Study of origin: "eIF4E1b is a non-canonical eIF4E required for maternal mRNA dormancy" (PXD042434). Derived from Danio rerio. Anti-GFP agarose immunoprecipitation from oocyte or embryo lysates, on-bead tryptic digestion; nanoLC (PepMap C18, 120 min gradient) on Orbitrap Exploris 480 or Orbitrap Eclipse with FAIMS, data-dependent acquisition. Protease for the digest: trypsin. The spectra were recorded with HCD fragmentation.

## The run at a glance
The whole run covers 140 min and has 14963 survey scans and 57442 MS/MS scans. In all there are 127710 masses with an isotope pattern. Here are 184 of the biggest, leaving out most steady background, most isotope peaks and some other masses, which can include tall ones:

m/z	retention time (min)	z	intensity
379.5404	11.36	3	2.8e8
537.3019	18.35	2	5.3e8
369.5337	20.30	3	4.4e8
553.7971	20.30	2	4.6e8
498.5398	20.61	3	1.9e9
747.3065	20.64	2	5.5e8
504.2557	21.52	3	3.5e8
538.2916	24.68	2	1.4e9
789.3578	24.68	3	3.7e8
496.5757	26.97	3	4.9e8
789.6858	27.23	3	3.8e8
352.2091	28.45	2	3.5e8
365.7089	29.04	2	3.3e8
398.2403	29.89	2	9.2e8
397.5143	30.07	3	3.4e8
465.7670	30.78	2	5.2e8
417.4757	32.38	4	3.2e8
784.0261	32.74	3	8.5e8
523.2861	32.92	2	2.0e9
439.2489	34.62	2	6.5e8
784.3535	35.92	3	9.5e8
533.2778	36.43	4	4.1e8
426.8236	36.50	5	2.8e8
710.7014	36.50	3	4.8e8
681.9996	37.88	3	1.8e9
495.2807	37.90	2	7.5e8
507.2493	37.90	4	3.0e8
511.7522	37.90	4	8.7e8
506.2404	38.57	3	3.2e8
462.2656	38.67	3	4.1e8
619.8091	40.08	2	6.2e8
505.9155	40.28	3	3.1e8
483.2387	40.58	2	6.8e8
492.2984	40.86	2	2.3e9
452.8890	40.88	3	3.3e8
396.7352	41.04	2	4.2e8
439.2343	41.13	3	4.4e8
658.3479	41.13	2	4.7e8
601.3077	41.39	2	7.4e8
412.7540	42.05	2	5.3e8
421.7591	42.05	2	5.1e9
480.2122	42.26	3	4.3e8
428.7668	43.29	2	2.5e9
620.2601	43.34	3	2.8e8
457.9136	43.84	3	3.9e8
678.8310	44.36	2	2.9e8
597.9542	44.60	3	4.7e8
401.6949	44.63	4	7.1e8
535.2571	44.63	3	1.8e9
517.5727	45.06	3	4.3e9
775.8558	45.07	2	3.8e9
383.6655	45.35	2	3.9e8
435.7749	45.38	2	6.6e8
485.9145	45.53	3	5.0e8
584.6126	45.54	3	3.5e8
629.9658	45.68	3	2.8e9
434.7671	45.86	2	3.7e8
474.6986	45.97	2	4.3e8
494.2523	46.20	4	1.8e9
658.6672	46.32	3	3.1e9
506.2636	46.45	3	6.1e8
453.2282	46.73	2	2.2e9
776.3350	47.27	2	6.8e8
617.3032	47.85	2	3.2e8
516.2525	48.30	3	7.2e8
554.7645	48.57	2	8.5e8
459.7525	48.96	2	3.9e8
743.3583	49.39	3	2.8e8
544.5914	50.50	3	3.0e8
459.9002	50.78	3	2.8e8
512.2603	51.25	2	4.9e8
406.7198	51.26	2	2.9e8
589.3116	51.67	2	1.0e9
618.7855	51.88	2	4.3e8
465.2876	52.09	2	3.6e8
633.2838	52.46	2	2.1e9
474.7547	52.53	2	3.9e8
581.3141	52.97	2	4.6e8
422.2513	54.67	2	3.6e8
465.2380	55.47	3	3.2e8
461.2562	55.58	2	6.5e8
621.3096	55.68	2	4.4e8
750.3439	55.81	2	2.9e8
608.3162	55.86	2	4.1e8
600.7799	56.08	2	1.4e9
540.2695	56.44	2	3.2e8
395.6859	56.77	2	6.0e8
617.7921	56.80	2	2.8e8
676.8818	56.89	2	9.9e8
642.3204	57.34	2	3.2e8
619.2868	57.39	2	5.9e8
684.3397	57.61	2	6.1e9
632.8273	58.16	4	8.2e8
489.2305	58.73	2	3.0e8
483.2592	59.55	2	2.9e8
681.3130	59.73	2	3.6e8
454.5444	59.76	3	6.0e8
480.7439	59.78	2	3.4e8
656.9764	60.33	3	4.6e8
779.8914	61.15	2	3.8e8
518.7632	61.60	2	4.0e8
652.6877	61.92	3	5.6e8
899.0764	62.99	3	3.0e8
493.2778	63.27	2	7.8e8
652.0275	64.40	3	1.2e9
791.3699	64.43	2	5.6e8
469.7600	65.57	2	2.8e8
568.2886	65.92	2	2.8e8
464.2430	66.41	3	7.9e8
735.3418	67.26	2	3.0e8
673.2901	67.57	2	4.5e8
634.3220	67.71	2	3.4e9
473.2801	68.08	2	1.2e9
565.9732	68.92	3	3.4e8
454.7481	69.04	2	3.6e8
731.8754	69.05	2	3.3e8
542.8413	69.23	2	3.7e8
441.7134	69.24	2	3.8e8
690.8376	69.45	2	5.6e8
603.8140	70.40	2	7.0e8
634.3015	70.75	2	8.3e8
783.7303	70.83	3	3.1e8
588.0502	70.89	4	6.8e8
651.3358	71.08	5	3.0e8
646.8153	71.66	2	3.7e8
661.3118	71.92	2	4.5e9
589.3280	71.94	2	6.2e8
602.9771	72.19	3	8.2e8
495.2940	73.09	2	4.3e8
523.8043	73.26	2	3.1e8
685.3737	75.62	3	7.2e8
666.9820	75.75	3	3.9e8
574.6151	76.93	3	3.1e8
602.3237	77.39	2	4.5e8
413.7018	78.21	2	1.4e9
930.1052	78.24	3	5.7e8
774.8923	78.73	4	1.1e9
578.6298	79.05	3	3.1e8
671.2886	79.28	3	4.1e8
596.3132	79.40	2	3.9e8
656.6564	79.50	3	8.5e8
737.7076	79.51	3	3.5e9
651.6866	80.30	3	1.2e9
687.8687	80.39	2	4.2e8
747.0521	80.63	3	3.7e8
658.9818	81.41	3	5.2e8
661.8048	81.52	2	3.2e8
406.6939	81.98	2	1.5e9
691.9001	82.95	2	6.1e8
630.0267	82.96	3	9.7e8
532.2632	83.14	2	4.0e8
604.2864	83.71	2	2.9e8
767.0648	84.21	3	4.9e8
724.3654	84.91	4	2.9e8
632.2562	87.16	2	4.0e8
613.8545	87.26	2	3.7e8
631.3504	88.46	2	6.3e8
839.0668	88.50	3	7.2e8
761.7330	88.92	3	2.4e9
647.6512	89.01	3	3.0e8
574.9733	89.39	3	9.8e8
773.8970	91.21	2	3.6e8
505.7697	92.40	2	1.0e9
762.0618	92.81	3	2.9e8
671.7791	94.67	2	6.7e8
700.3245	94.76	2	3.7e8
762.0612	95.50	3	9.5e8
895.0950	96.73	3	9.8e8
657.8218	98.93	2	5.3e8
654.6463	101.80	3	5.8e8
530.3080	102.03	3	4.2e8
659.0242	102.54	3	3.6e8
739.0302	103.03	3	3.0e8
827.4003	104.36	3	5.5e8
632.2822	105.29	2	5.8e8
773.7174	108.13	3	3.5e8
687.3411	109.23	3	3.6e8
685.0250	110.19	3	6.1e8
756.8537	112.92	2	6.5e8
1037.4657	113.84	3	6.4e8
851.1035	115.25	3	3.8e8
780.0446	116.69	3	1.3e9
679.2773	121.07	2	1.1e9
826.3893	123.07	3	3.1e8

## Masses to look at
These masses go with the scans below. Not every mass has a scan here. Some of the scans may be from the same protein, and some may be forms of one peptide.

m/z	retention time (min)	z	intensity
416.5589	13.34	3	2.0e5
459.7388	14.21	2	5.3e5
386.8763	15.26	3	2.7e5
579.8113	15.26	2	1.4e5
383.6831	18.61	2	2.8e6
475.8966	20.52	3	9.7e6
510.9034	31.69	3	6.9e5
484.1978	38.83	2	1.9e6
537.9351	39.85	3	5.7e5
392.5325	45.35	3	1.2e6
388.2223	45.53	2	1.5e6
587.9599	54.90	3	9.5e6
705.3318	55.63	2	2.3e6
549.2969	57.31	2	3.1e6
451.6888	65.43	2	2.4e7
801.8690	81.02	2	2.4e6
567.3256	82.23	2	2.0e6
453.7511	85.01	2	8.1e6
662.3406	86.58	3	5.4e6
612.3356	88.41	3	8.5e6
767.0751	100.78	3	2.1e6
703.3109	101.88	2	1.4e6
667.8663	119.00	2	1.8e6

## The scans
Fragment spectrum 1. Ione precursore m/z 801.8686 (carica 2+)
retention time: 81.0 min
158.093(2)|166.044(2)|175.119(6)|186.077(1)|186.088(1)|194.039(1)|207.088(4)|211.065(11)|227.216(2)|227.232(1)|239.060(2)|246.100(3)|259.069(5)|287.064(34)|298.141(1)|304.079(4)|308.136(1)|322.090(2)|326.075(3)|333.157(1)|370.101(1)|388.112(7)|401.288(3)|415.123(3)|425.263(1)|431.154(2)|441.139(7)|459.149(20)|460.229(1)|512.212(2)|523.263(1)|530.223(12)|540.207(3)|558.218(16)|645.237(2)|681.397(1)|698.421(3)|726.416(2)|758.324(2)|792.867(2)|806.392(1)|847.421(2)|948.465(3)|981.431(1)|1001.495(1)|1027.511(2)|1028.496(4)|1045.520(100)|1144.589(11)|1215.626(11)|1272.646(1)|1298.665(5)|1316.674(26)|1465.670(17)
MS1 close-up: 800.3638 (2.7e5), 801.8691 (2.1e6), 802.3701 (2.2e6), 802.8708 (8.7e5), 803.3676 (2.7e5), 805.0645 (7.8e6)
Suggested sequence: no confident match

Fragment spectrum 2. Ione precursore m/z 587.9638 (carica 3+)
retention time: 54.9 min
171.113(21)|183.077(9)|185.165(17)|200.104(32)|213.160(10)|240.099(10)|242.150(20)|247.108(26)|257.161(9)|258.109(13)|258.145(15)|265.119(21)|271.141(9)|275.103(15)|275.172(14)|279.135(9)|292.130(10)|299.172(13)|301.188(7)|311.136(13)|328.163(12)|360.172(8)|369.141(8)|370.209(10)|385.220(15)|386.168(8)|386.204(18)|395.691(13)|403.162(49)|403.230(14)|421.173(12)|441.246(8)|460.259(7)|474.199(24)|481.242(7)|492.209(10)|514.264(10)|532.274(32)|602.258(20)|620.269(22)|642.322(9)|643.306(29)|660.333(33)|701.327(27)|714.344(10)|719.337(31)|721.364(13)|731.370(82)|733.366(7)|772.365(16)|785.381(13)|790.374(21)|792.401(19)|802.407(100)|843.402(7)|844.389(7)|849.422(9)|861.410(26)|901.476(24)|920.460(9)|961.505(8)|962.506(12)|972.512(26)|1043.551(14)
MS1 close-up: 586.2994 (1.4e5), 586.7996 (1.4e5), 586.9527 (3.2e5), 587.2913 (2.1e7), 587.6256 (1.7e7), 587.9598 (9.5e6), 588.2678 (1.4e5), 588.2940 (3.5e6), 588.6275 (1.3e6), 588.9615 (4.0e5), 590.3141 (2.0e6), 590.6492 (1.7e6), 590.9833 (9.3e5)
Suggested sequence: EYQAQVAAVAAQEQQK
How sure: 99%
From: Leucine-rich repeat-containing protein 59 (lrrc59, Q6NWG1)
Ions assigned: {"internal-VA": 171.113, "internal-QA": 200.104, "internal-QE-H2O": 240.099, "internal-VAA": 242.150, "y2-H2O": 257.161, "internal-QE": 258.109, "y2-NH3": 258.145, "a2": 265.119, "internal-AAQ": 271.141, "b2-H2O": 275.103, "y2": 275.172, "internal-YQ": 292.130, "internal-AQV": 299.172, "internal-QAQ": 328.163, "internal-AQVA": 370.209, "y3-H2O": 385.220, "internal-QEQ": 386.168, "y3-NH3": 386.204, "b3-H2O": 403.162, "y3": 403.230, "b3": 421.173, "b4-H2O": 474.199, "b4": 492.209, "y4-H2O": 514.264, "y4": 532.274, "b5-H2O": 602.258, "b5": 620.269, "y5-H2O": 642.322, "y5-NH3": 643.306, "y5": 660.333, "b6-H2O": 701.327, "y6-NH3": 714.344, "b6": 719.337, "y6": 731.370, "b7-H2O": 772.365, "y7-NH3": 785.381, "b7": 790.374, "y7": 802.407, "b8-H2O": 843.402, "b8-NH3": 844.389, "b8": 861.410, "y8": 901.476, "y9": 972.512, "y10": 1043.551}

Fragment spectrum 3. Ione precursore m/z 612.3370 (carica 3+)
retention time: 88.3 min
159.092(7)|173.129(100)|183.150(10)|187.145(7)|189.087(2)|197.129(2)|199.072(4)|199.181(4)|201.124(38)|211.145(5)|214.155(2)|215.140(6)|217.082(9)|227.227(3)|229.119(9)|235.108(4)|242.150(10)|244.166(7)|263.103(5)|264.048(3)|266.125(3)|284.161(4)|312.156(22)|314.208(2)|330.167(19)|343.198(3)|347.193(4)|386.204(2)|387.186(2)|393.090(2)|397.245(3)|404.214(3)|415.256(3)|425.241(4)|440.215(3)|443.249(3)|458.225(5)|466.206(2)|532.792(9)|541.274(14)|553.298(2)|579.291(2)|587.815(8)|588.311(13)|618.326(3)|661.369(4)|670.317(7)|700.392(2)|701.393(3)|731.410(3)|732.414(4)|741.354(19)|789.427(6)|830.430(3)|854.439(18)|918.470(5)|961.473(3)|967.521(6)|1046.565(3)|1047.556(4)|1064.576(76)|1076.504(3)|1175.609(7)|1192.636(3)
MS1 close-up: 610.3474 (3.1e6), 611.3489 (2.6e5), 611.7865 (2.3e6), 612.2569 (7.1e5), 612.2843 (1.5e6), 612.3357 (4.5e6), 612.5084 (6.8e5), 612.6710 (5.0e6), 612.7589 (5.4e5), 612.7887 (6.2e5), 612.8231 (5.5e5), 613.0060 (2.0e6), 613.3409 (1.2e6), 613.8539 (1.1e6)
Suggested sequence: SLIDTLQPIIAEHQEK
How sure: 98%
From: Tryptophan--tRNA ligase, cytoplasmic (wars, Q6PBS3)
Ions assigned: {"a2": 173.129, "internal-PI-CO": 183.150, "internal-TL-CO": 187.145, "internal-DT-CO": 189.087, "internal-TL-H2O": 197.129, "internal-DT-H2O": 199.072, "b2": 201.124, "internal-PI": 211.145, "internal-LQ-CO": 214.155, "internal-TL": 215.140, "internal-DT": 217.082, "internal-ID": 229.119, "internal-LQ": 242.150, "internal-HQ": 266.125, "internal-IDT-H2O": 312.156, "b3": 314.208, "internal-IDT": 330.167, "internal-TLQ": 343.198, "y3-H2O": 386.204, "y3-NH3": 387.186, "y3": 404.214, "internal-LIDT": 443.249, "internal-DTLQ": 458.225, "internal-AEHQ": 466.206, "y9++": 532.792, "y4": 541.274, "y10-H2O++": 587.815, "y10-NH3++": 588.311, "internal-PIIAEH": 661.369, "y5": 670.317, "y6": 741.354, "y7": 854.439, "y8": 967.521, "y9-H2O": 1046.565, "y9-NH3": 1047.556, "y9": 1064.576, "y10-NH3": 1175.609, "y10": 1192.636}

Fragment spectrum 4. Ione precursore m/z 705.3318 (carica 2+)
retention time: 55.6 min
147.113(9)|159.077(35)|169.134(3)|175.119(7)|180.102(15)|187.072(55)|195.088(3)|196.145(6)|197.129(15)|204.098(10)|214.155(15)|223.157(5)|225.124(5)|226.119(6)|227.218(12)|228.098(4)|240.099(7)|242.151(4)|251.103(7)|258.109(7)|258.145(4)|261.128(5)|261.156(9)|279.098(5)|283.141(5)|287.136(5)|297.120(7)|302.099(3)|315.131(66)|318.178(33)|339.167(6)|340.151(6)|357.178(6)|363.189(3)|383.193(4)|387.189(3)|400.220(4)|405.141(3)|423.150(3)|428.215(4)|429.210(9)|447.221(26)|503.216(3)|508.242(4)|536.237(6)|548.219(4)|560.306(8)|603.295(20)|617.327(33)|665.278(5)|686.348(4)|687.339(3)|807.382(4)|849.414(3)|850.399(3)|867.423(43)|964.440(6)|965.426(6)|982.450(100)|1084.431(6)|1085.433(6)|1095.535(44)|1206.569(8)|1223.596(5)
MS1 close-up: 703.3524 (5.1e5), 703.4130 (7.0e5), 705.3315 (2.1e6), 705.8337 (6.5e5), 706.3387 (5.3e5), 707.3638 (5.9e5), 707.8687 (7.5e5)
Suggested sequence: GEQIDYSGLEGNK
How sure: 99%
From: Inositol monophosphatase 3 (bpnt2, Q2YDR3)
Ions assigned: {"y1": 147.113, "a2": 159.077, "b2": 187.072, "internal-QI-CO": 214.155, "internal-EQ-H2O": 240.099, "internal-QI": 242.151, "internal-YS": 251.103, "internal-EQ": 258.109, "internal-SGL": 258.145, "y2": 261.156, "internal-DY": 279.098, "a3": 287.136, "b3-H2O": 297.120, "b3": 315.131, "y3": 318.178, "internal-QID": 357.178, "internal-SGLE": 387.189, "a4": 400.220, "internal-DYSG": 423.150, "b4": 428.215, "y4-H2O": 429.210, "y4": 447.221, "y5": 560.306, "y11-H2O++": 603.295, "y6": 617.327, "y7-H2O": 686.348, "y7-NH3": 687.339, "y8-H2O": 849.414, "y8-NH3": 850.399, "y8": 867.423, "y9-H2O": 964.440, "y9-NH3": 965.426, "y9": 982.450, "y10": 1095.535, "y11-NH3": 1206.569, "y11": 1223.596}

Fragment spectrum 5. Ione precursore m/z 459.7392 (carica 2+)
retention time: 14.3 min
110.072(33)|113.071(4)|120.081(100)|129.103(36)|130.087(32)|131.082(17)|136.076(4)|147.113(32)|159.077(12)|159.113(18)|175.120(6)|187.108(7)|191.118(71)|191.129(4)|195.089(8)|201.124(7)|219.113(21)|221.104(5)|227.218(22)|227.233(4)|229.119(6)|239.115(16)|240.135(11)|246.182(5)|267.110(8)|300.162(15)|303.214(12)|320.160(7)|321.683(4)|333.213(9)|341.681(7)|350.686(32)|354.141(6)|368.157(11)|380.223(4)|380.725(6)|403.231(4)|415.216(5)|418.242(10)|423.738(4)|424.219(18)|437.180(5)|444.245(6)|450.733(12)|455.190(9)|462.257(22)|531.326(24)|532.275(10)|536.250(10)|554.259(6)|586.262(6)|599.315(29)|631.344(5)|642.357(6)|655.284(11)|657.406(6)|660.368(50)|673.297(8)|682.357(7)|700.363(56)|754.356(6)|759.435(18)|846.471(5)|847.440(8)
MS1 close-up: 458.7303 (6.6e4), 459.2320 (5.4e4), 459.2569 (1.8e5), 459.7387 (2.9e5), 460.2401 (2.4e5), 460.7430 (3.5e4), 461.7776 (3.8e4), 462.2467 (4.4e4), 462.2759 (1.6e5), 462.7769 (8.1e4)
Suggested sequence: AFTHESVK
How sure: 99%
From: DnaJ homolog subfamily C member 9 (dnajc9, Q6DH49)
Ions assigned: {"immonium H": 110.072, "immonium F": 120.081, "y1-H2O": 129.103, "y1-NH3": 130.087, "y1": 147.113, "internal-SV-CO": 159.113, "internal-SV": 187.108, "a2": 191.118, "b2": 219.113, "internal-TH-H2O": 221.104, "internal-TH": 239.115, "y2": 246.182, "internal-HE": 267.110, "y5++": 300.162, "b3": 320.160, "y3": 333.213, "y6-H2O++": 341.681, "y6++": 350.686, "internal-HES": 354.141, "internal-THE": 368.157, "y7-H2O++": 415.216, "y7++": 424.219, "y4-H2O": 444.245, "precursor-H2O++": 450.733, "internal-THES": 455.190, "y4": 462.257, "b5": 586.262, "y5": 599.315, "b6-H2O": 655.284, "b6": 673.297, "y6-H2O": 682.357, "y6": 700.363, "b7-H2O": 754.356, "y7": 847.440}

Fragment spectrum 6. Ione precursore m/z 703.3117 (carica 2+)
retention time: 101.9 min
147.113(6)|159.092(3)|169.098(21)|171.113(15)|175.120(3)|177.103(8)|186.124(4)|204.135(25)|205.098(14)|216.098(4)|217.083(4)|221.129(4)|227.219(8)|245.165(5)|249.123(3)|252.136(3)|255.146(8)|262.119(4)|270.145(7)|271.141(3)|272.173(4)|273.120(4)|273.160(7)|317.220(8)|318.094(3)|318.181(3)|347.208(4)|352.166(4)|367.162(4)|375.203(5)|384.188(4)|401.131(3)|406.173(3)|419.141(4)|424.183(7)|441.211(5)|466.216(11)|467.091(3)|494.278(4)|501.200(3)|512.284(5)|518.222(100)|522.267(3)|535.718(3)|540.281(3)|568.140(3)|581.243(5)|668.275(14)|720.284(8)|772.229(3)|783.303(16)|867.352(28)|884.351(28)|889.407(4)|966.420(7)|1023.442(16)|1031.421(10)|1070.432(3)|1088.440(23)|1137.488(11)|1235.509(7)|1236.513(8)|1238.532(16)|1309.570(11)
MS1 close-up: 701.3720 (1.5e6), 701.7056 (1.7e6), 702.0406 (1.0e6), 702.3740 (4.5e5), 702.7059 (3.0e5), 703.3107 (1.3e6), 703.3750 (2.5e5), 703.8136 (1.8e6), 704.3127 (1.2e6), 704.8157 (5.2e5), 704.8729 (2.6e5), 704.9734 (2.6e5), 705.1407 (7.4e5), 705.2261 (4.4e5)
Suggested sequence: GIFGFTDSDC[+45.9877]IGK
How sure: 90%
From: Tryptophan--tRNA ligase, cytoplasmic (wars, Q6PBS3)
Ions assigned: {"y1": 147.113, "b2": 171.113, "y2-H2O": 186.124, "y2": 204.135, "y3": 317.220, "internal-DSD": 318.094, "b3": 318.181, "a4": 347.208, "internal-FGF": 352.166, "b4": 375.203, "internal-TDSD": 419.141, "y4": 466.216, "internal-DSDC[+45.9877]": 467.091, "a5": 494.278, "b5": 522.267, "y10-H2O++": 535.718, "y5": 581.243, "y6": 668.275, "y7": 783.303, "y8": 884.351, "y9": 1031.421, "y10-H2O": 1070.432, "y10": 1088.440, "y11": 1235.509, "y11 iso1": 1236.513}

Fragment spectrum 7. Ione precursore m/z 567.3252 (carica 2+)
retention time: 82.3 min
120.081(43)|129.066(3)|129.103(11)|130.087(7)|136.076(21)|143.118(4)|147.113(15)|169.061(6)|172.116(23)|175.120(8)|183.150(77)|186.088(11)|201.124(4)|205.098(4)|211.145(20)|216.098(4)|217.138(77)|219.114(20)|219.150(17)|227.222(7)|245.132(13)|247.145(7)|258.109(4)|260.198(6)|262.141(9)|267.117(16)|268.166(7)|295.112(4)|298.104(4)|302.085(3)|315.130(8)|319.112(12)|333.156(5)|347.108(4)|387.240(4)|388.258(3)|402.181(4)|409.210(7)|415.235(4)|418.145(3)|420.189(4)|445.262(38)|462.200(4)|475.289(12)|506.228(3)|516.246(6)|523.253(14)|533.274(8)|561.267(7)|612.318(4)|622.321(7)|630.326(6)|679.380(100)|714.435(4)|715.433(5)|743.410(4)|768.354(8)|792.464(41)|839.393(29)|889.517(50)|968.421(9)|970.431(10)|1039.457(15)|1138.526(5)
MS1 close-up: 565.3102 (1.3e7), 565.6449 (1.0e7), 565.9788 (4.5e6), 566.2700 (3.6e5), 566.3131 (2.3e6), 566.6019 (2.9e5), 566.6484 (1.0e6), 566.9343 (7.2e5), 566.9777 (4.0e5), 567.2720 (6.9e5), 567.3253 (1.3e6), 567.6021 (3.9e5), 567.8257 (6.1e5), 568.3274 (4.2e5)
Suggested sequence: MLPIGFSQLK
How sure: 99%
From: Leucine-rich repeat-containing protein 59 (lrrc59, Q6NWG1)
Ions assigned: {"immonium F": 120.081, "y1-H2O": 129.103, "y1-NH3": 130.087, "y1": 147.113, "internal-LP-CO": 183.150, "internal-GF": 205.098, "internal-LP": 211.145, "internal-SQ": 216.098, "a2": 217.138, "b2": 245.132, "y2": 260.198, "internal-PIG": 268.166, "y3": 388.258, "internal-PIGF": 415.235, "internal-GFSQ": 420.189, "y8++": 445.262, "y4": 475.289, "internal-PIGFSQ": 630.326, "y6": 679.380, "y7": 792.464, "y8": 889.517}

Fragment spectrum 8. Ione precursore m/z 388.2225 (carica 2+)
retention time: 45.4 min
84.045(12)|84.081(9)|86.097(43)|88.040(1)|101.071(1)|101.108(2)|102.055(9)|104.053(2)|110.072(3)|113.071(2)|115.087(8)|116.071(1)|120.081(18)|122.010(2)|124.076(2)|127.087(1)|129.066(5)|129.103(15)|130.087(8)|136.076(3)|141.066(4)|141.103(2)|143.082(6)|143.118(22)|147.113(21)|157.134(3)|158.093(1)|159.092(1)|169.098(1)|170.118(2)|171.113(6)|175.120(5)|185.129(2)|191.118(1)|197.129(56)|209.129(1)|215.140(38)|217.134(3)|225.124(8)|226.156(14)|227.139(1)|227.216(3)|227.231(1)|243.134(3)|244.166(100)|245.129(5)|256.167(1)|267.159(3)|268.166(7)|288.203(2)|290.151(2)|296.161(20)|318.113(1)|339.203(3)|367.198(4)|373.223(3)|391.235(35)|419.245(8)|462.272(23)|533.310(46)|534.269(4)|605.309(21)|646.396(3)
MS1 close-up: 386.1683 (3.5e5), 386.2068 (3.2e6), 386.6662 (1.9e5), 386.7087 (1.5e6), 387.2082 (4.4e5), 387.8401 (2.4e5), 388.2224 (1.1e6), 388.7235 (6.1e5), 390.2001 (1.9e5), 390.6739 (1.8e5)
Suggested sequence: ELAAFPK
How sure: 99%
From: Leucine-rich repeat-containing protein 59 (lrrc59, Q6NWG1)
Ions assigned: {"immonium E-H2O": 84.045, "immonium K-NH3": 84.081, "immonium L/I": 86.097, "immonium K": 101.108, "a1": 102.055, "internal-AA-CO": 115.087, "immonium F": 120.081, "y1-H2O": 129.103, "y1-NH3": 130.087, "internal-AA": 143.082, "y1": 147.113, "internal-LA-CO": 157.134, "internal-LA": 185.129, "a2": 215.140, "internal-FP-CO": 217.134, "b2-H2O": 225.124, "y2-H2O": 226.156, "y2-NH3": 227.139, "b2": 243.134, "y2": 244.166, "internal-FP": 245.129, "internal-LAA": 256.167, "y5++": 267.159, "internal-AAF": 290.151, "b3-H2O": 296.161, "b4-H2O": 367.198, "y3-H2O": 373.223, "y3": 391.235, "y4": 462.272, "y5": 533.310, "y6": 646.396}

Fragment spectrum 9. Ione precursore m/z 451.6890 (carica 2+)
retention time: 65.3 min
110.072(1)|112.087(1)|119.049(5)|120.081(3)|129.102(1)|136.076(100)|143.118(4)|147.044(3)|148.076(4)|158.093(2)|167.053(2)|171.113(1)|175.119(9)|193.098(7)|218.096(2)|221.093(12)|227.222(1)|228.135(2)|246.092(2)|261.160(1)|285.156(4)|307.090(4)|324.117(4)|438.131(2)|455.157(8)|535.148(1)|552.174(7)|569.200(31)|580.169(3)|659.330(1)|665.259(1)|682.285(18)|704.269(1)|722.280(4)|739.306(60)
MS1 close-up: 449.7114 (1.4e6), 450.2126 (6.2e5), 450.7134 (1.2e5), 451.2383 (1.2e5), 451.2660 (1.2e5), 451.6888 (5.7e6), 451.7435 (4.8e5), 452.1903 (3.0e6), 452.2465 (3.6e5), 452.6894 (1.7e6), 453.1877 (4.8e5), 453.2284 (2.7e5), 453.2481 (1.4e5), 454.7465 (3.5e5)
Suggested sequence: YGLNMC[+45.9877]R
How sure: 90%
From: Small ribosomal subunit protein uS14 (rps29, Q6Q419)
Ions assigned: {"immonium R-NH3": 112.087, "immonium Y": 136.076, "internal-GL-CO": 143.118, "y1-NH3": 158.093, "internal-GL": 171.113, "y1": 175.119, "a2": 193.098, "internal-NM-CO": 218.096, "b2": 221.093, "internal-LN": 228.135, "internal-NM": 246.092, "internal-GLN": 285.156, "y2-NH3": 307.090, "y2": 324.117, "y3-NH3": 438.131, "y3": 455.157, "y4-NH3": 552.174, "y4": 569.200, "y5-NH3": 665.259, "y5": 682.285, "y6-NH3": 722.280, "y6": 739.306}

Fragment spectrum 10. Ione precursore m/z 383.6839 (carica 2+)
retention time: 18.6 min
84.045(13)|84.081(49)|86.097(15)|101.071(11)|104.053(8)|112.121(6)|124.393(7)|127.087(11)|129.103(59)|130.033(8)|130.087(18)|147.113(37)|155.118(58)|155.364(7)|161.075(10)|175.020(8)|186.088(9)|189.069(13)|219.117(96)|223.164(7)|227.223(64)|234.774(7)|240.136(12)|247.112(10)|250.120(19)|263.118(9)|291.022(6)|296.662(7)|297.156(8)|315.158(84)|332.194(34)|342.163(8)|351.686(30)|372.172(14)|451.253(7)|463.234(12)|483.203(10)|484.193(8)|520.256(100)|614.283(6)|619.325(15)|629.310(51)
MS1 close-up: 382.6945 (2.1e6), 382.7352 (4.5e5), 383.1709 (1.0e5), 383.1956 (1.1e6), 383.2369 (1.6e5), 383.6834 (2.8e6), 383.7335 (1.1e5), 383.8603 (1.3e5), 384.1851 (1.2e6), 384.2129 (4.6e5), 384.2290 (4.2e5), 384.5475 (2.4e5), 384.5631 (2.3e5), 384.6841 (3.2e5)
Suggested sequence: unassigned

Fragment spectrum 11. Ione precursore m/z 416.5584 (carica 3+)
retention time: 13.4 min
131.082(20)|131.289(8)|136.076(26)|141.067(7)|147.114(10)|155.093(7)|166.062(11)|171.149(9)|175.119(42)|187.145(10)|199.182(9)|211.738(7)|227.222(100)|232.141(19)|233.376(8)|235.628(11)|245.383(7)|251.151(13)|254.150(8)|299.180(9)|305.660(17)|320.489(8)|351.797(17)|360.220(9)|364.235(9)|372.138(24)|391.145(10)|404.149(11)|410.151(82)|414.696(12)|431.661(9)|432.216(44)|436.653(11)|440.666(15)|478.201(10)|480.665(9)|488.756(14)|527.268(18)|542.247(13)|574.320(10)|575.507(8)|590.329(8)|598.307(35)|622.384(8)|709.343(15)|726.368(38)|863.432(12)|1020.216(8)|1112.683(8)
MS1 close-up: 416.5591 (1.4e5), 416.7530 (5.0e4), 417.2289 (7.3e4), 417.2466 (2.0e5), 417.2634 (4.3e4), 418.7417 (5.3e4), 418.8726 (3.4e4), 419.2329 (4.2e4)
Suggested sequence: GTLIHQAGASHR
How sure: 98%
From: Regulatory-associated protein of mTOR (rptor, A0A0R4IFI0)
Ions assigned: {"a2": 131.082, "b2-H2O": 141.067, "y1": 175.119, "y4++": 235.628, "b3-H2O": 254.150, "internal-LIH": 364.235, "y8++": 432.216, "y9++": 488.756, "y5": 527.268, "y6": 598.307, "y7-NH3": 709.343, "y7": 726.368, "y8": 863.432}

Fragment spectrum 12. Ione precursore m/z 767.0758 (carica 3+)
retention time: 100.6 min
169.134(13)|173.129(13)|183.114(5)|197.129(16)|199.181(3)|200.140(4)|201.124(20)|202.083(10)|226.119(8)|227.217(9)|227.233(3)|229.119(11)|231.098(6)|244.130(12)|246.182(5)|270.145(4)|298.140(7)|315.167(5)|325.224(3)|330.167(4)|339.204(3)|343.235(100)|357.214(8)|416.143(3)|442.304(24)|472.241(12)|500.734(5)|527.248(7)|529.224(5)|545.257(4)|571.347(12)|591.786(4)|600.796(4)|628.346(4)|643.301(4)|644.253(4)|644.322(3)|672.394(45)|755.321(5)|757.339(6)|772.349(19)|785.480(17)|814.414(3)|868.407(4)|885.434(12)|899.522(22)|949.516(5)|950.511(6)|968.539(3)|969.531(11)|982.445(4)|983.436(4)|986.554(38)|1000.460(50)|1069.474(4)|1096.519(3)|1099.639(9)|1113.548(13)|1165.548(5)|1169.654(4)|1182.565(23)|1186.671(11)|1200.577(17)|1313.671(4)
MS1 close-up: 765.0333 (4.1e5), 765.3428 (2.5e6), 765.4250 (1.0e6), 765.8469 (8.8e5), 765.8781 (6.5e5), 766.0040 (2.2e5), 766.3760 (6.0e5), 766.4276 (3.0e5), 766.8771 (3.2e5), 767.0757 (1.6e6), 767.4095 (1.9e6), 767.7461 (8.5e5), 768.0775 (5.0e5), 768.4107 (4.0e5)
Suggested sequence: DKIDGNELDLSLSNLTEVPVK
How sure: 99%
From: Leucine-rich repeat-containing protein 59 (lrrc59, Q6NWG1)
Ions assigned: {"internal-VP-CO": 169.134, "internal-LS-CO": 173.129, "internal-LS-H2O": 183.114, "internal-VP": 197.129, "internal-LS": 201.124, "internal-SN": 202.083, "b2-H2O": 226.119, "internal-ID": 229.119, "internal-TE": 231.098, "b2": 244.130, "y2": 246.182, "internal-LSN": 315.167, "y3-H2O": 325.224, "internal-TEV": 330.167, "b3-H2O": 339.204, "y3": 343.235, "b3": 357.214, "internal-DGNE": 416.143, "y4": 442.304, "b4": 472.241, "b9++": 500.734, "y5": 571.347, "b11-H2O++": 591.786, "b11++": 600.796, "b6": 643.301, "y6": 672.394, "b7-NH3": 755.321, "b7": 772.349, "y7": 785.480, "b15++": 814.414, "b8-NH3": 868.407, "b8": 885.434, "y8": 899.522, "y9-H2O": 968.539, "y9-NH3": 969.531, "b9-H2O": 982.445, "b9-NH3": 983.436, "y9": 986.554, "b9": 1000.460, "b10-NH3": 1096.519, "y10": 1099.639, "b10": 1113.548, "y11-NH3": 1169.654, "b11-H2O": 1182.565, "y11": 1186.671, "b11": 1200.577, "b12": 1313.671}

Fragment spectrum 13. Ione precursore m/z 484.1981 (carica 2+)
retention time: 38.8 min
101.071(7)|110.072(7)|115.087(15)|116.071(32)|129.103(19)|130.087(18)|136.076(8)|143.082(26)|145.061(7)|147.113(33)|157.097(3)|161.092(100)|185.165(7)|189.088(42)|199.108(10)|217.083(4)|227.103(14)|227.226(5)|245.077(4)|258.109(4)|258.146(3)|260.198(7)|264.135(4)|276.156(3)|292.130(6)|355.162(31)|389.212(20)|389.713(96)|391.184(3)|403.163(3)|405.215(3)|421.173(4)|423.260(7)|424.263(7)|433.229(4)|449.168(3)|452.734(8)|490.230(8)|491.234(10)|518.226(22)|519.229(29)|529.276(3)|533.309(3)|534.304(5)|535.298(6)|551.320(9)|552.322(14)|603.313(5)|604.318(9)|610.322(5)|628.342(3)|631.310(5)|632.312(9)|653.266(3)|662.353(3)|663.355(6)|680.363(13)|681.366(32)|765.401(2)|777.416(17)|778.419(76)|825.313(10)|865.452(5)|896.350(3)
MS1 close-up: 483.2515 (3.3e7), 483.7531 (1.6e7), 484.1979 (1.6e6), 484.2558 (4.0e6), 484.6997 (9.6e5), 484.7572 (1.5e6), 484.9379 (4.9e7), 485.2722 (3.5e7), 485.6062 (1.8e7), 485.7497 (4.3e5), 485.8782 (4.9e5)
Suggested sequence: AAGDC[+45.9877]LDEK
How sure: 90%
From: Leucine-rich repeat-containing protein 59 (lrrc59, Q6NWG1)
Ions assigned: {"a2": 115.087, "y1-H2O": 129.103, "y1-NH3": 130.087, "b2": 143.082, "y1": 147.113, "y2-H2O": 258.146, "y2": 276.156, "y3": 391.184, "y5": 653.266, "y7": 825.313, "y8": 896.350}

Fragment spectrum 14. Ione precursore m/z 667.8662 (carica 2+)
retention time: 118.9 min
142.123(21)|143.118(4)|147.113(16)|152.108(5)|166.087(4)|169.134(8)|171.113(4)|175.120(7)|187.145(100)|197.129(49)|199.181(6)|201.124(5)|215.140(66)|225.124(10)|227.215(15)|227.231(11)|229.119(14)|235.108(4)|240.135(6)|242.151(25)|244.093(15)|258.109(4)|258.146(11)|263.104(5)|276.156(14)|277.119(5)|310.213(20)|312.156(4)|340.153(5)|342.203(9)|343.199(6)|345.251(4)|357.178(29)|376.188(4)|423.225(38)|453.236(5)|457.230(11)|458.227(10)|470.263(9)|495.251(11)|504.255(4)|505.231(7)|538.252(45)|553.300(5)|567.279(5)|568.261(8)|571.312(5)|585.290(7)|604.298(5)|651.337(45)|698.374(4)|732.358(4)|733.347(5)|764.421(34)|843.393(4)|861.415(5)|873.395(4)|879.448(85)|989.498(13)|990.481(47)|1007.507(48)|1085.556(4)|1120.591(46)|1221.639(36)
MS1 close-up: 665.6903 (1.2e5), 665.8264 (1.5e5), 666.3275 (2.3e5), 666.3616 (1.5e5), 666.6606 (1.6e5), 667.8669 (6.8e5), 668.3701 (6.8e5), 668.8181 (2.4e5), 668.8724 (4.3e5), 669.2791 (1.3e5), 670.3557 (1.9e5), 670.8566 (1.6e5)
Suggested sequence: ITLQDILDFEK
How sure: 99%
From: DnaJ homolog subfamily C member 9 (dnajc9, Q6DH49)
Ions assigned: {"y1": 147.113, "a2": 187.145, "b2-H2O": 197.129, "internal-DI-CO": 201.124, "b2": 215.140, "internal-DI": 229.119, "internal-DF-CO": 235.108, "internal-LQ": 242.151, "internal-QD": 244.093, "y2-H2O": 258.146, "internal-DF": 263.104, "y2": 276.156, "internal-FE": 277.119, "b3-H2O": 310.213, "internal-DIL": 342.203, "internal-TLQ": 343.199, "internal-LQD": 357.178, "internal-LDF": 376.188, "y3": 423.225, "internal-DILD": 457.230, "internal-TLQD": 458.227, "internal-LQDI": 470.263, "y8-H2O++": 495.251, "y8++": 504.255, "internal-LDFE": 505.231, "y4": 538.252, "b5-H2O": 553.300, "b5": 571.312, "y5": 651.337, "y6": 764.421, "y7": 879.448, "y8-H2O": 989.498, "y8-NH3": 990.481, "y8": 1007.507, "y9": 1120.591, "y10": 1221.639}

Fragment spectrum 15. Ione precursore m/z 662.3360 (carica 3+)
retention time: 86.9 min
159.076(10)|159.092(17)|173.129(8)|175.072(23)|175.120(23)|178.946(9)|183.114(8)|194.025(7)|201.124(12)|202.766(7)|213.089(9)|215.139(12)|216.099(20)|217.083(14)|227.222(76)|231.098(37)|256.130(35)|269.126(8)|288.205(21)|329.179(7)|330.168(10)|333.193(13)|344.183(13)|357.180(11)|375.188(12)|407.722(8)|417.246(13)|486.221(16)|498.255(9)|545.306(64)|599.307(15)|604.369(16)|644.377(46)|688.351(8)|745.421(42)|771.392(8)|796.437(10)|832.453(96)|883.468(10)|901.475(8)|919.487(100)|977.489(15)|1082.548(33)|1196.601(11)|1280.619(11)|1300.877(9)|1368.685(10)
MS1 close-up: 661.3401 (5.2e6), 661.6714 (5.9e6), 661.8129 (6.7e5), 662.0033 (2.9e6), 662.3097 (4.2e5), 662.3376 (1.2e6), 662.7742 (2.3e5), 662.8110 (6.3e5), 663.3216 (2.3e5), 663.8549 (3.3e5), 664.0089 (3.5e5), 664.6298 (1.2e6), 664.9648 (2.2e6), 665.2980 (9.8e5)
Suggested sequence: SSVTELATNYSSTVQELR
How sure: 99%
From: Utrophin isoform X1 (utrn, A0AC58INB8)
Ions assigned: {"internal-VT-CO": 173.129, "b2": 175.072, "y1": 175.120, "internal-VT-H2O": 183.114, "internal-VT": 201.124, "internal-TE-H2O": 213.089, "internal-TN": 216.099, "internal-TE": 231.098, "b3-H2O": 256.130, "y2": 288.205, "internal-VTE": 330.168, "internal-TEL": 344.183, "b4-H2O": 357.180, "b4": 375.188, "y7-H2O++": 407.722, "y3": 417.246, "b5-H2O": 486.221, "y4": 545.306, "b6-H2O": 599.307, "y5": 644.377, "b7": 688.351, "y6": 745.421, "b8-H2O": 771.392, "y7": 832.453, "y8-H2O": 901.475, "y8": 919.487, "y9": 1082.548, "y10": 1196.601, "y11-NH3": 1280.619, "y12": 1368.685}

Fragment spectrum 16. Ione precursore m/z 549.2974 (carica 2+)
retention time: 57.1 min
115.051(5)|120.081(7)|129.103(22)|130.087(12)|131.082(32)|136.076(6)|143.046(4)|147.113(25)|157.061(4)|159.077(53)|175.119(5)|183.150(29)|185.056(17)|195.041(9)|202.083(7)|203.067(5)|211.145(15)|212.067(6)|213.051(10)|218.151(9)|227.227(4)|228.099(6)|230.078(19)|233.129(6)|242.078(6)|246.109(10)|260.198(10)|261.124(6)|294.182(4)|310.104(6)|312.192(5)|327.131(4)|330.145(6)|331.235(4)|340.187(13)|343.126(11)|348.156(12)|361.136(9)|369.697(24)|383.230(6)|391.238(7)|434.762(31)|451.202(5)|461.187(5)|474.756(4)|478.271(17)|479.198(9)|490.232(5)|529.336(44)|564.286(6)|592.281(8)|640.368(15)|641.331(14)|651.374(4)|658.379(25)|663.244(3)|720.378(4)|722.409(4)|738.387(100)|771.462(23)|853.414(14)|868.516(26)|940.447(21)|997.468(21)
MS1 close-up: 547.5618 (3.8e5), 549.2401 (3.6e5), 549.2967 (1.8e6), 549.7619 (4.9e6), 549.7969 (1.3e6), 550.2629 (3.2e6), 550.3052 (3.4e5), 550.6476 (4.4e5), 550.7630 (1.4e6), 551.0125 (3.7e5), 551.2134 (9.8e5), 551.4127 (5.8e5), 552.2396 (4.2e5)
Suggested sequence: DNPLEPTLAK
How sure: 99%
From: Leucine-rich repeat-containing protein 59 (lrrc59, Q6NWG1)
Ions assigned: {"y1-H2O": 129.103, "y1-NH3": 130.087, "y1": 147.113, "a2": 202.083, "b2-H2O": 212.067, "b2-NH3": 213.051, "y2": 218.151, "b2": 230.078, "internal-PTL-H2O": 294.182, "b3-NH3": 310.104, "internal-PTL": 312.192, "b3": 327.131, "y3": 331.235, "internal-PLE": 340.187, "internal-PTLA": 383.230, "y8++": 434.762, "y5": 529.336, "y6-H2O": 640.368, "internal-PLEPTL": 651.374, "y6": 658.379, "y7": 771.462, "y8": 868.516}

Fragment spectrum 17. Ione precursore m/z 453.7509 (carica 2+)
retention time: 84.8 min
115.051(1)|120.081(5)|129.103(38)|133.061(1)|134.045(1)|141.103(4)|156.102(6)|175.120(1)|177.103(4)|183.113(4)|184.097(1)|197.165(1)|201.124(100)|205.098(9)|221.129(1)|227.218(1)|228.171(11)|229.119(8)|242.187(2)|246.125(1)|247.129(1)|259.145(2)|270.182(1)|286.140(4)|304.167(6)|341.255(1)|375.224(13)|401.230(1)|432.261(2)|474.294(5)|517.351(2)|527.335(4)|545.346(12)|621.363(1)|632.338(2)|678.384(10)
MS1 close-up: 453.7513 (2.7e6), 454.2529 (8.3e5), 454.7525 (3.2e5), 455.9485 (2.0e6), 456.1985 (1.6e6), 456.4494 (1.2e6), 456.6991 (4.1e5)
Suggested sequence: DIGFVKLD
How sure: 99%
From: Small ribosomal subunit protein uS14 (rps29, Q6Q419)
Ions assigned: {"immonium F": 120.081, "y1": 134.045, "internal-GF-CO": 177.103, "a2": 201.124, "internal-GF": 205.098, "internal-VK": 228.171, "b2": 229.119, "internal-KL": 242.187, "y2": 247.129, "b3": 286.140, "internal-GFV": 304.167, "internal-VKL": 341.255, "y3": 375.224, "internal-GFVK": 432.261, "y4": 474.294, "y5": 621.363, "y6": 678.384}

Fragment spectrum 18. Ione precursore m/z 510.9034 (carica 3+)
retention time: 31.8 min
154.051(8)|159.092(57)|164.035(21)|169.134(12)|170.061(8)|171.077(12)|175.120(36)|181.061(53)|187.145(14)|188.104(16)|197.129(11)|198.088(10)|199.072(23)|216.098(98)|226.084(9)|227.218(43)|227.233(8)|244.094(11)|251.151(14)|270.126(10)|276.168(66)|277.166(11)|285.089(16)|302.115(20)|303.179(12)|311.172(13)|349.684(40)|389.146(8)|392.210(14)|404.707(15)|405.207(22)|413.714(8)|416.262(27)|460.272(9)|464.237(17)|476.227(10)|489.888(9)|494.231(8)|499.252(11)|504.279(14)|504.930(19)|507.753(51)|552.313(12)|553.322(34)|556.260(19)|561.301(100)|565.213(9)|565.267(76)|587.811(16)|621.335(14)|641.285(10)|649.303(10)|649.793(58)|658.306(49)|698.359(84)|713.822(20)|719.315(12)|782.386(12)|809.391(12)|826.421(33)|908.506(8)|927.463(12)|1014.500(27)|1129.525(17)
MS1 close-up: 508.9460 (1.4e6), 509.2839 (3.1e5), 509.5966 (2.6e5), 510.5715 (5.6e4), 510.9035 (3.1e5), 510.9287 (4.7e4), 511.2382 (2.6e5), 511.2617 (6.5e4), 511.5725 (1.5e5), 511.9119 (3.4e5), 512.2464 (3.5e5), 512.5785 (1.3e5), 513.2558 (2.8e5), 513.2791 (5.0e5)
Suggested sequence: SQWDSTQHGVETR
How sure: 99%
From: Utrophin isoform X1 (utrn, A0AC58INB8)
Ions assigned: {"immonium W": 159.092, "y1": 175.120, "a2": 188.104, "b2-H2O": 198.088, "b2-NH3": 199.072, "b2": 216.098, "y2": 276.168, "internal-WD": 302.115, "y6++": 349.684, "internal-WDS": 389.146, "y7-H2O++": 404.707, "y3": 405.207, "y7++": 413.714, "y8++": 464.237, "y4": 504.279, "y9++": 507.753, "y10-H2O++": 556.260, "y5": 561.301, "y10++": 565.267, "y11-H2O++": 649.303, "y11-NH3++": 649.793, "y11++": 658.306, "y6": 698.359, "y12-NH3++": 713.822, "y7-NH3": 809.391, "y7": 826.421, "y8": 927.463, "y9": 1014.500, "y10": 1129.525}

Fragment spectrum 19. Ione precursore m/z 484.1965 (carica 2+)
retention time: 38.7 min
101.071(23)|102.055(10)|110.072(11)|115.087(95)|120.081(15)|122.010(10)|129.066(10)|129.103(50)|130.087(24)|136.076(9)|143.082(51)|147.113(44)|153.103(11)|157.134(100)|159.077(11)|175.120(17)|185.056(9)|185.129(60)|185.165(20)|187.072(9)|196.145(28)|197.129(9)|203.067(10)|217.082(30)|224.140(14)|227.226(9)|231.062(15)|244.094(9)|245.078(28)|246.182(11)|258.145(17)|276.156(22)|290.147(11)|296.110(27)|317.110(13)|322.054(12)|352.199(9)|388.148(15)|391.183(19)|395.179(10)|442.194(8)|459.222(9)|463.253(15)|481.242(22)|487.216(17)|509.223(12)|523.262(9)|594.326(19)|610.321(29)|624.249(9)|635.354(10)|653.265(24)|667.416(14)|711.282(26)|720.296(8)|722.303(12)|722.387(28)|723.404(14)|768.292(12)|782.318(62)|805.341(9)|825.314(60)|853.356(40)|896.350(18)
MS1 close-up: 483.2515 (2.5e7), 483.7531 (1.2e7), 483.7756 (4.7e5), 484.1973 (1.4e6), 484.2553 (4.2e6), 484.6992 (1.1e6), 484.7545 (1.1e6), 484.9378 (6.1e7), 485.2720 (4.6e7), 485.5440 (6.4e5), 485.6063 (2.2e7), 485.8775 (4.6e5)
The same precursor as scan 13 and at about the same time. Shared peaks include scan 13's b2, y1, y2, y3, y5, y7 and y8.
Suggested sequence: AAGDC[+45.9877]LDEK
How sure: 90%
From: Leucine-rich repeat-containing protein 59 (lrrc59, Q6NWG1)
Ions assigned: {"immonium E": 102.055, "a2": 115.087, "y1-H2O": 129.103, "y1-NH3": 130.087, "b2": 143.082, "y1": 147.113, "internal-AGD": 244.094, "y2-H2O": 258.145, "y2": 276.156, "internal-GDC[+45.9877]": 322.054, "y3": 391.183, "y5": 653.265, "y6": 768.292, "y7": 825.314, "y8": 896.350}

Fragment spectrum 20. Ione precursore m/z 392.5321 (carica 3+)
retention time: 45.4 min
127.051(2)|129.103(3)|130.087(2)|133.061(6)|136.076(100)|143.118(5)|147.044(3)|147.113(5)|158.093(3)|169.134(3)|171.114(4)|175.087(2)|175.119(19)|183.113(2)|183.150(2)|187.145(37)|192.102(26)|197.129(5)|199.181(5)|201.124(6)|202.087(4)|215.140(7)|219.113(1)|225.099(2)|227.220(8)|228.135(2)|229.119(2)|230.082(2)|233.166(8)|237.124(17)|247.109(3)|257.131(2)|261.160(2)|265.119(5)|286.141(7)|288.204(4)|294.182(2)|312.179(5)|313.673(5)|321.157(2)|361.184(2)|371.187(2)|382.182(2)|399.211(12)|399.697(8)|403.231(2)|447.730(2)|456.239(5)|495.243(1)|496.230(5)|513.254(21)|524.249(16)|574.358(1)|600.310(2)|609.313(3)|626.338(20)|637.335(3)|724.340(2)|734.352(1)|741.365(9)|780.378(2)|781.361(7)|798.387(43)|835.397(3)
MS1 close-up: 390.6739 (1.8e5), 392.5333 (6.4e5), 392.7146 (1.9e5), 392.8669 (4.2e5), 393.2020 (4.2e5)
Suggested sequence: YTLGDLNSHR
How sure: 99%
From: Inositol monophosphatase 3 (bpnt2, Q2YDR3)
Ions assigned: {"immonium Y": 136.076, "internal-LG-CO": 143.118, "y1-NH3": 158.093, "internal-LG": 171.114, "y1": 175.119, "internal-TL-CO": 187.145, "internal-TL-H2O": 197.129, "internal-DL-CO": 201.124, "internal-TL": 215.140, "internal-SH": 225.099, "internal-LN": 228.135, "internal-DL": 229.119, "a2": 237.124, "b2-H2O": 247.109, "y4++": 257.131, "b2": 265.119, "internal-LGD": 286.141, "y2": 312.179, "y5++": 313.673, "y6++": 371.187, "y3-NH3": 382.182, "y3": 399.211, "y7++": 399.697, "y8-NH3++": 447.730, "y8++": 456.239, "y4-H2O": 495.243, "y4-NH3": 496.230, "y4": 513.254, "y5-NH3": 609.313, "y5": 626.338, "y6-NH3": 724.340, "y6": 741.365, "y7-H2O": 780.378, "y7-NH3": 781.361, "y7": 798.387}

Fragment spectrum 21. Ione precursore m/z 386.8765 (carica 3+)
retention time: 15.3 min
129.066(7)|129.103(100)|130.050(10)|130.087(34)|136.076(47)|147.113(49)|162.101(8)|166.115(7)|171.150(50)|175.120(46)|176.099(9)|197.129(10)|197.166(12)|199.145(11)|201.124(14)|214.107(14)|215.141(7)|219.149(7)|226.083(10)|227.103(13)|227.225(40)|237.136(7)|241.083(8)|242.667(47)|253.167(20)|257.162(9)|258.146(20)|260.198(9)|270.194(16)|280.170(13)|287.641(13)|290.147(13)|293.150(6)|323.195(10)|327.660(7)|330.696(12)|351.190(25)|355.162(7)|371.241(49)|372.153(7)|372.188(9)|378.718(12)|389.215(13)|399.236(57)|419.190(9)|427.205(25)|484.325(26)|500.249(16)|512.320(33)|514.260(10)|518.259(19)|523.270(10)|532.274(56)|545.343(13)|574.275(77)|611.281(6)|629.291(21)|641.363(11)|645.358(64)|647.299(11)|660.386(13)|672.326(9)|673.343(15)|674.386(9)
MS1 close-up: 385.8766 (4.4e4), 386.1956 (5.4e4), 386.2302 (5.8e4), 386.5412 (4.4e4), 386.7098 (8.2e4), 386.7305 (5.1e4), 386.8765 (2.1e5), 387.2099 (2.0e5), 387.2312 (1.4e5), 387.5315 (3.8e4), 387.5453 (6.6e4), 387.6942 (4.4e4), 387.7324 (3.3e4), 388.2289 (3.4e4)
Suggested sequence: IREIEENQK
How sure: 99%
From: Structural maintenance of chromosomes protein (smc1al, Q6DRM9)
Ions assigned: {"y1-H2O": 129.103, "y1-NH3": 130.087, "y1": 147.113, "b2-NH3": 253.167, "y2-H2O": 257.162, "y2-NH3": 258.146, "b2": 270.194, "a3": 371.241, "internal-ENQ": 372.153, "y3-NH3": 372.188, "y3": 389.215, "b3": 399.236, "a4": 484.325, "y4-H2O": 500.249, "b4": 512.320, "y8-H2O++": 514.260, "y4": 518.259, "y8++": 523.270, "y5-H2O": 629.291, "b5": 641.363, "y5": 647.299}

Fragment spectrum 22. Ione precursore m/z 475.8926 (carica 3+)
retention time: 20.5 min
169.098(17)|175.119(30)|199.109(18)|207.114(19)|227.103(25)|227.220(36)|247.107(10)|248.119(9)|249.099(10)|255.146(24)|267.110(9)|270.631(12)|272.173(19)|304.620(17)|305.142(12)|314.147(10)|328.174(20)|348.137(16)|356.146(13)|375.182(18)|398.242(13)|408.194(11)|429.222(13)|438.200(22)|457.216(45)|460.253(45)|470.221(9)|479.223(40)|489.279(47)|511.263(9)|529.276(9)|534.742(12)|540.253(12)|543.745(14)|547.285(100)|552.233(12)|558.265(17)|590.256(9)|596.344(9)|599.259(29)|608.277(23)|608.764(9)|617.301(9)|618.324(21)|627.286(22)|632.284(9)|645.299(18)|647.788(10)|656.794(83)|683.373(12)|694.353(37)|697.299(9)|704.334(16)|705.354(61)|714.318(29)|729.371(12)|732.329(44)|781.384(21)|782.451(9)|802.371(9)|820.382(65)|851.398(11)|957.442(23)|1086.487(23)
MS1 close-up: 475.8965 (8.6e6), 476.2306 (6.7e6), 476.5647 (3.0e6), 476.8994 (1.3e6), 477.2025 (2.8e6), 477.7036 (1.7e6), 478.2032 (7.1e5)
Suggested sequence: IPEEHDSESQVR
How sure: 99%
From: Regulatory-associated protein of mTOR (rptor, A0A0R4IFI0)
Ions assigned: {"y1": 175.119, "internal-PEE": 356.146, "y11+++": 438.200, "precursor-NH3+++": 470.221, "y8++": 479.223, "y4": 489.279, "y9-H2O++": 534.742, "y9++": 543.745, "y10-H2O++": 599.259, "y5": 618.324, "y11-H2O++": 647.788, "y11++": 656.794, "y6": 705.354, "y7-H2O": 802.371, "y7": 820.382, "y8": 957.442, "y9": 1086.487}
Likely co-fragmented peptide: RGNETSSFSSTPR (3+), giving y2 272.173, b3 328.174, b4 457.216, y4 460.253, y5 547.285, b5 558.265, b6 645.299, y6 694.353, b7 732.329, y7 781.384

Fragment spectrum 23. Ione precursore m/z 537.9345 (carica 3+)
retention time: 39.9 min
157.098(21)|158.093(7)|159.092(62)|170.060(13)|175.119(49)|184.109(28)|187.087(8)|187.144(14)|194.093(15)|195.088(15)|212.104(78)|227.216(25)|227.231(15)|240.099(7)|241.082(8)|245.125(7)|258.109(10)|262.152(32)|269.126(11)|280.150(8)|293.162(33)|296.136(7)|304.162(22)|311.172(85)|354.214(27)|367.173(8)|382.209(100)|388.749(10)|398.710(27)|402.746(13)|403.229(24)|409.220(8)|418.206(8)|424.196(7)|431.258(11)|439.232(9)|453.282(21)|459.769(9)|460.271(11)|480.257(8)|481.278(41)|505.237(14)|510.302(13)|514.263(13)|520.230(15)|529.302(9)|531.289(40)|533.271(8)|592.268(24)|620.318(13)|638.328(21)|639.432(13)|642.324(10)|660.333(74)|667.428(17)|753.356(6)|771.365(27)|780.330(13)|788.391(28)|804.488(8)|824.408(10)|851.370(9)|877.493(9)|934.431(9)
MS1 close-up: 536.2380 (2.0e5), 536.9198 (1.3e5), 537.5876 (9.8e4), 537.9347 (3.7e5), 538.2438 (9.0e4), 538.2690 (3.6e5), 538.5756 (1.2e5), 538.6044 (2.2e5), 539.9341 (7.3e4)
Suggested sequence: LTGHAGTWQEQVER
How sure: 99%
From: Utrophin isoform X1 (utrn, A0AC58INB8)
Ions assigned: {"y1-NH3": 158.093, "immonium W": 159.092, "y1": 175.119, "a2": 187.144, "internal-TGH": 296.136, "y2": 304.162, "internal-TGHA": 367.173, "y3": 403.229, "b4": 409.220, "b5": 480.257, "y4-NH3": 514.263, "y4": 531.289, "b7-H2O": 620.318, "b7": 638.328, "y5-H2O": 642.324, "y5": 660.333, "y6-NH3": 771.365, "y6": 788.391, "b8": 824.408}

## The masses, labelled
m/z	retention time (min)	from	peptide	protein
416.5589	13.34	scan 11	GTLIHQAGASHR	rptor
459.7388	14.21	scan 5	AFTHESVK	dnajc9
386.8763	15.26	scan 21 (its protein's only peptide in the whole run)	IREIEENQK	smc1al (rests on one peptide)
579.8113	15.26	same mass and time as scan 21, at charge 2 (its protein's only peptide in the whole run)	IREIEENQK	smc1al (rests on one peptide)
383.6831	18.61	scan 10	unlabelled	-
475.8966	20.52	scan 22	IPEEHDSESQVR	rptor
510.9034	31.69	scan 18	SQWDSTQHGVETR	utrn
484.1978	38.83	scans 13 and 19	AAGDC[+45.9877]LDEK	lrrc59
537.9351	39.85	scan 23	LTGHAGTWQEQVER	utrn
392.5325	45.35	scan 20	YTLGDLNSHR	bpnt2
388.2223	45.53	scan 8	ELAAFPK	lrrc59
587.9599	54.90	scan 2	EYQAQVAAVAAQEQQK	lrrc59
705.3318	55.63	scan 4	GEQIDYSGLEGNK	bpnt2
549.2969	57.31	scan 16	DNPLEPTLAK	lrrc59
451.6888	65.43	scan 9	YGLNMC[+45.9877]R	rps29
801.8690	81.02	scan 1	unlabelled	-
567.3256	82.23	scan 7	MLPIGFSQLK	lrrc59
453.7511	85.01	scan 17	DIGFVKLD	rps29
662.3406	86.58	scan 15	SSVTELATNYSSTVQELR	utrn
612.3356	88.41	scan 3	SLIDTLQPIIAEHQEK	wars
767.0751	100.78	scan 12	DKIDGNELDLSLSNLTEVPVK	lrrc59
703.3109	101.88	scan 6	GIFGFTDSDC[+45.9877]IGK	wars
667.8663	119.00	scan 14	ITLQDILDFEK	dnajc9

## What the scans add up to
- Scans 2, 7, 8, 12, 13, 16 and 19: 6 peptides of Leucine-rich repeat-containing protein 59 (lrrc59, Q6NWG1). These scans cover residues 11-38, 97-106, 115-133 and 200-215 of its 314 residues.
- Scans 3 and 6: 2 peptides of Tryptophan--tRNA ligase, cytoplasmic (wars, Q6PBS3). These scans cover residues 258-270 and 426-441 of its 463 residues.
- Scans 4 and 20: 2 peptides of Inositol monophosphatase 3 (bpnt2, Q2YDR3). These scans cover residues 90-99 and 303-315 of its 341 residues.
- Scans 5 and 14: 2 peptides of DnaJ homolog subfamily C member 9 (dnajc9, Q6DH49). These scans cover residues 106-116 and 175-182 of its 252 residues.
- Scans 9 and 17: 2 peptides of Small ribosomal subunit protein uS14 (rps29, Q6Q419). These scans cover residues 34-40 and 49-56 of its 56 residues.
- Scans 11 and 22: 2 peptides of Regulatory-associated protein of mTOR (rptor, A0A0R4IFI0). These scans cover residues 870-881 and 987-998 of its 1363 residues.
- Scans 15, 18 and 23: 3 peptides of Utrophin isoform X1 (utrn, A0AC58INB8). These scans cover residues 876-893, 2407-2419 and 2767-2780 of its 3523 residues.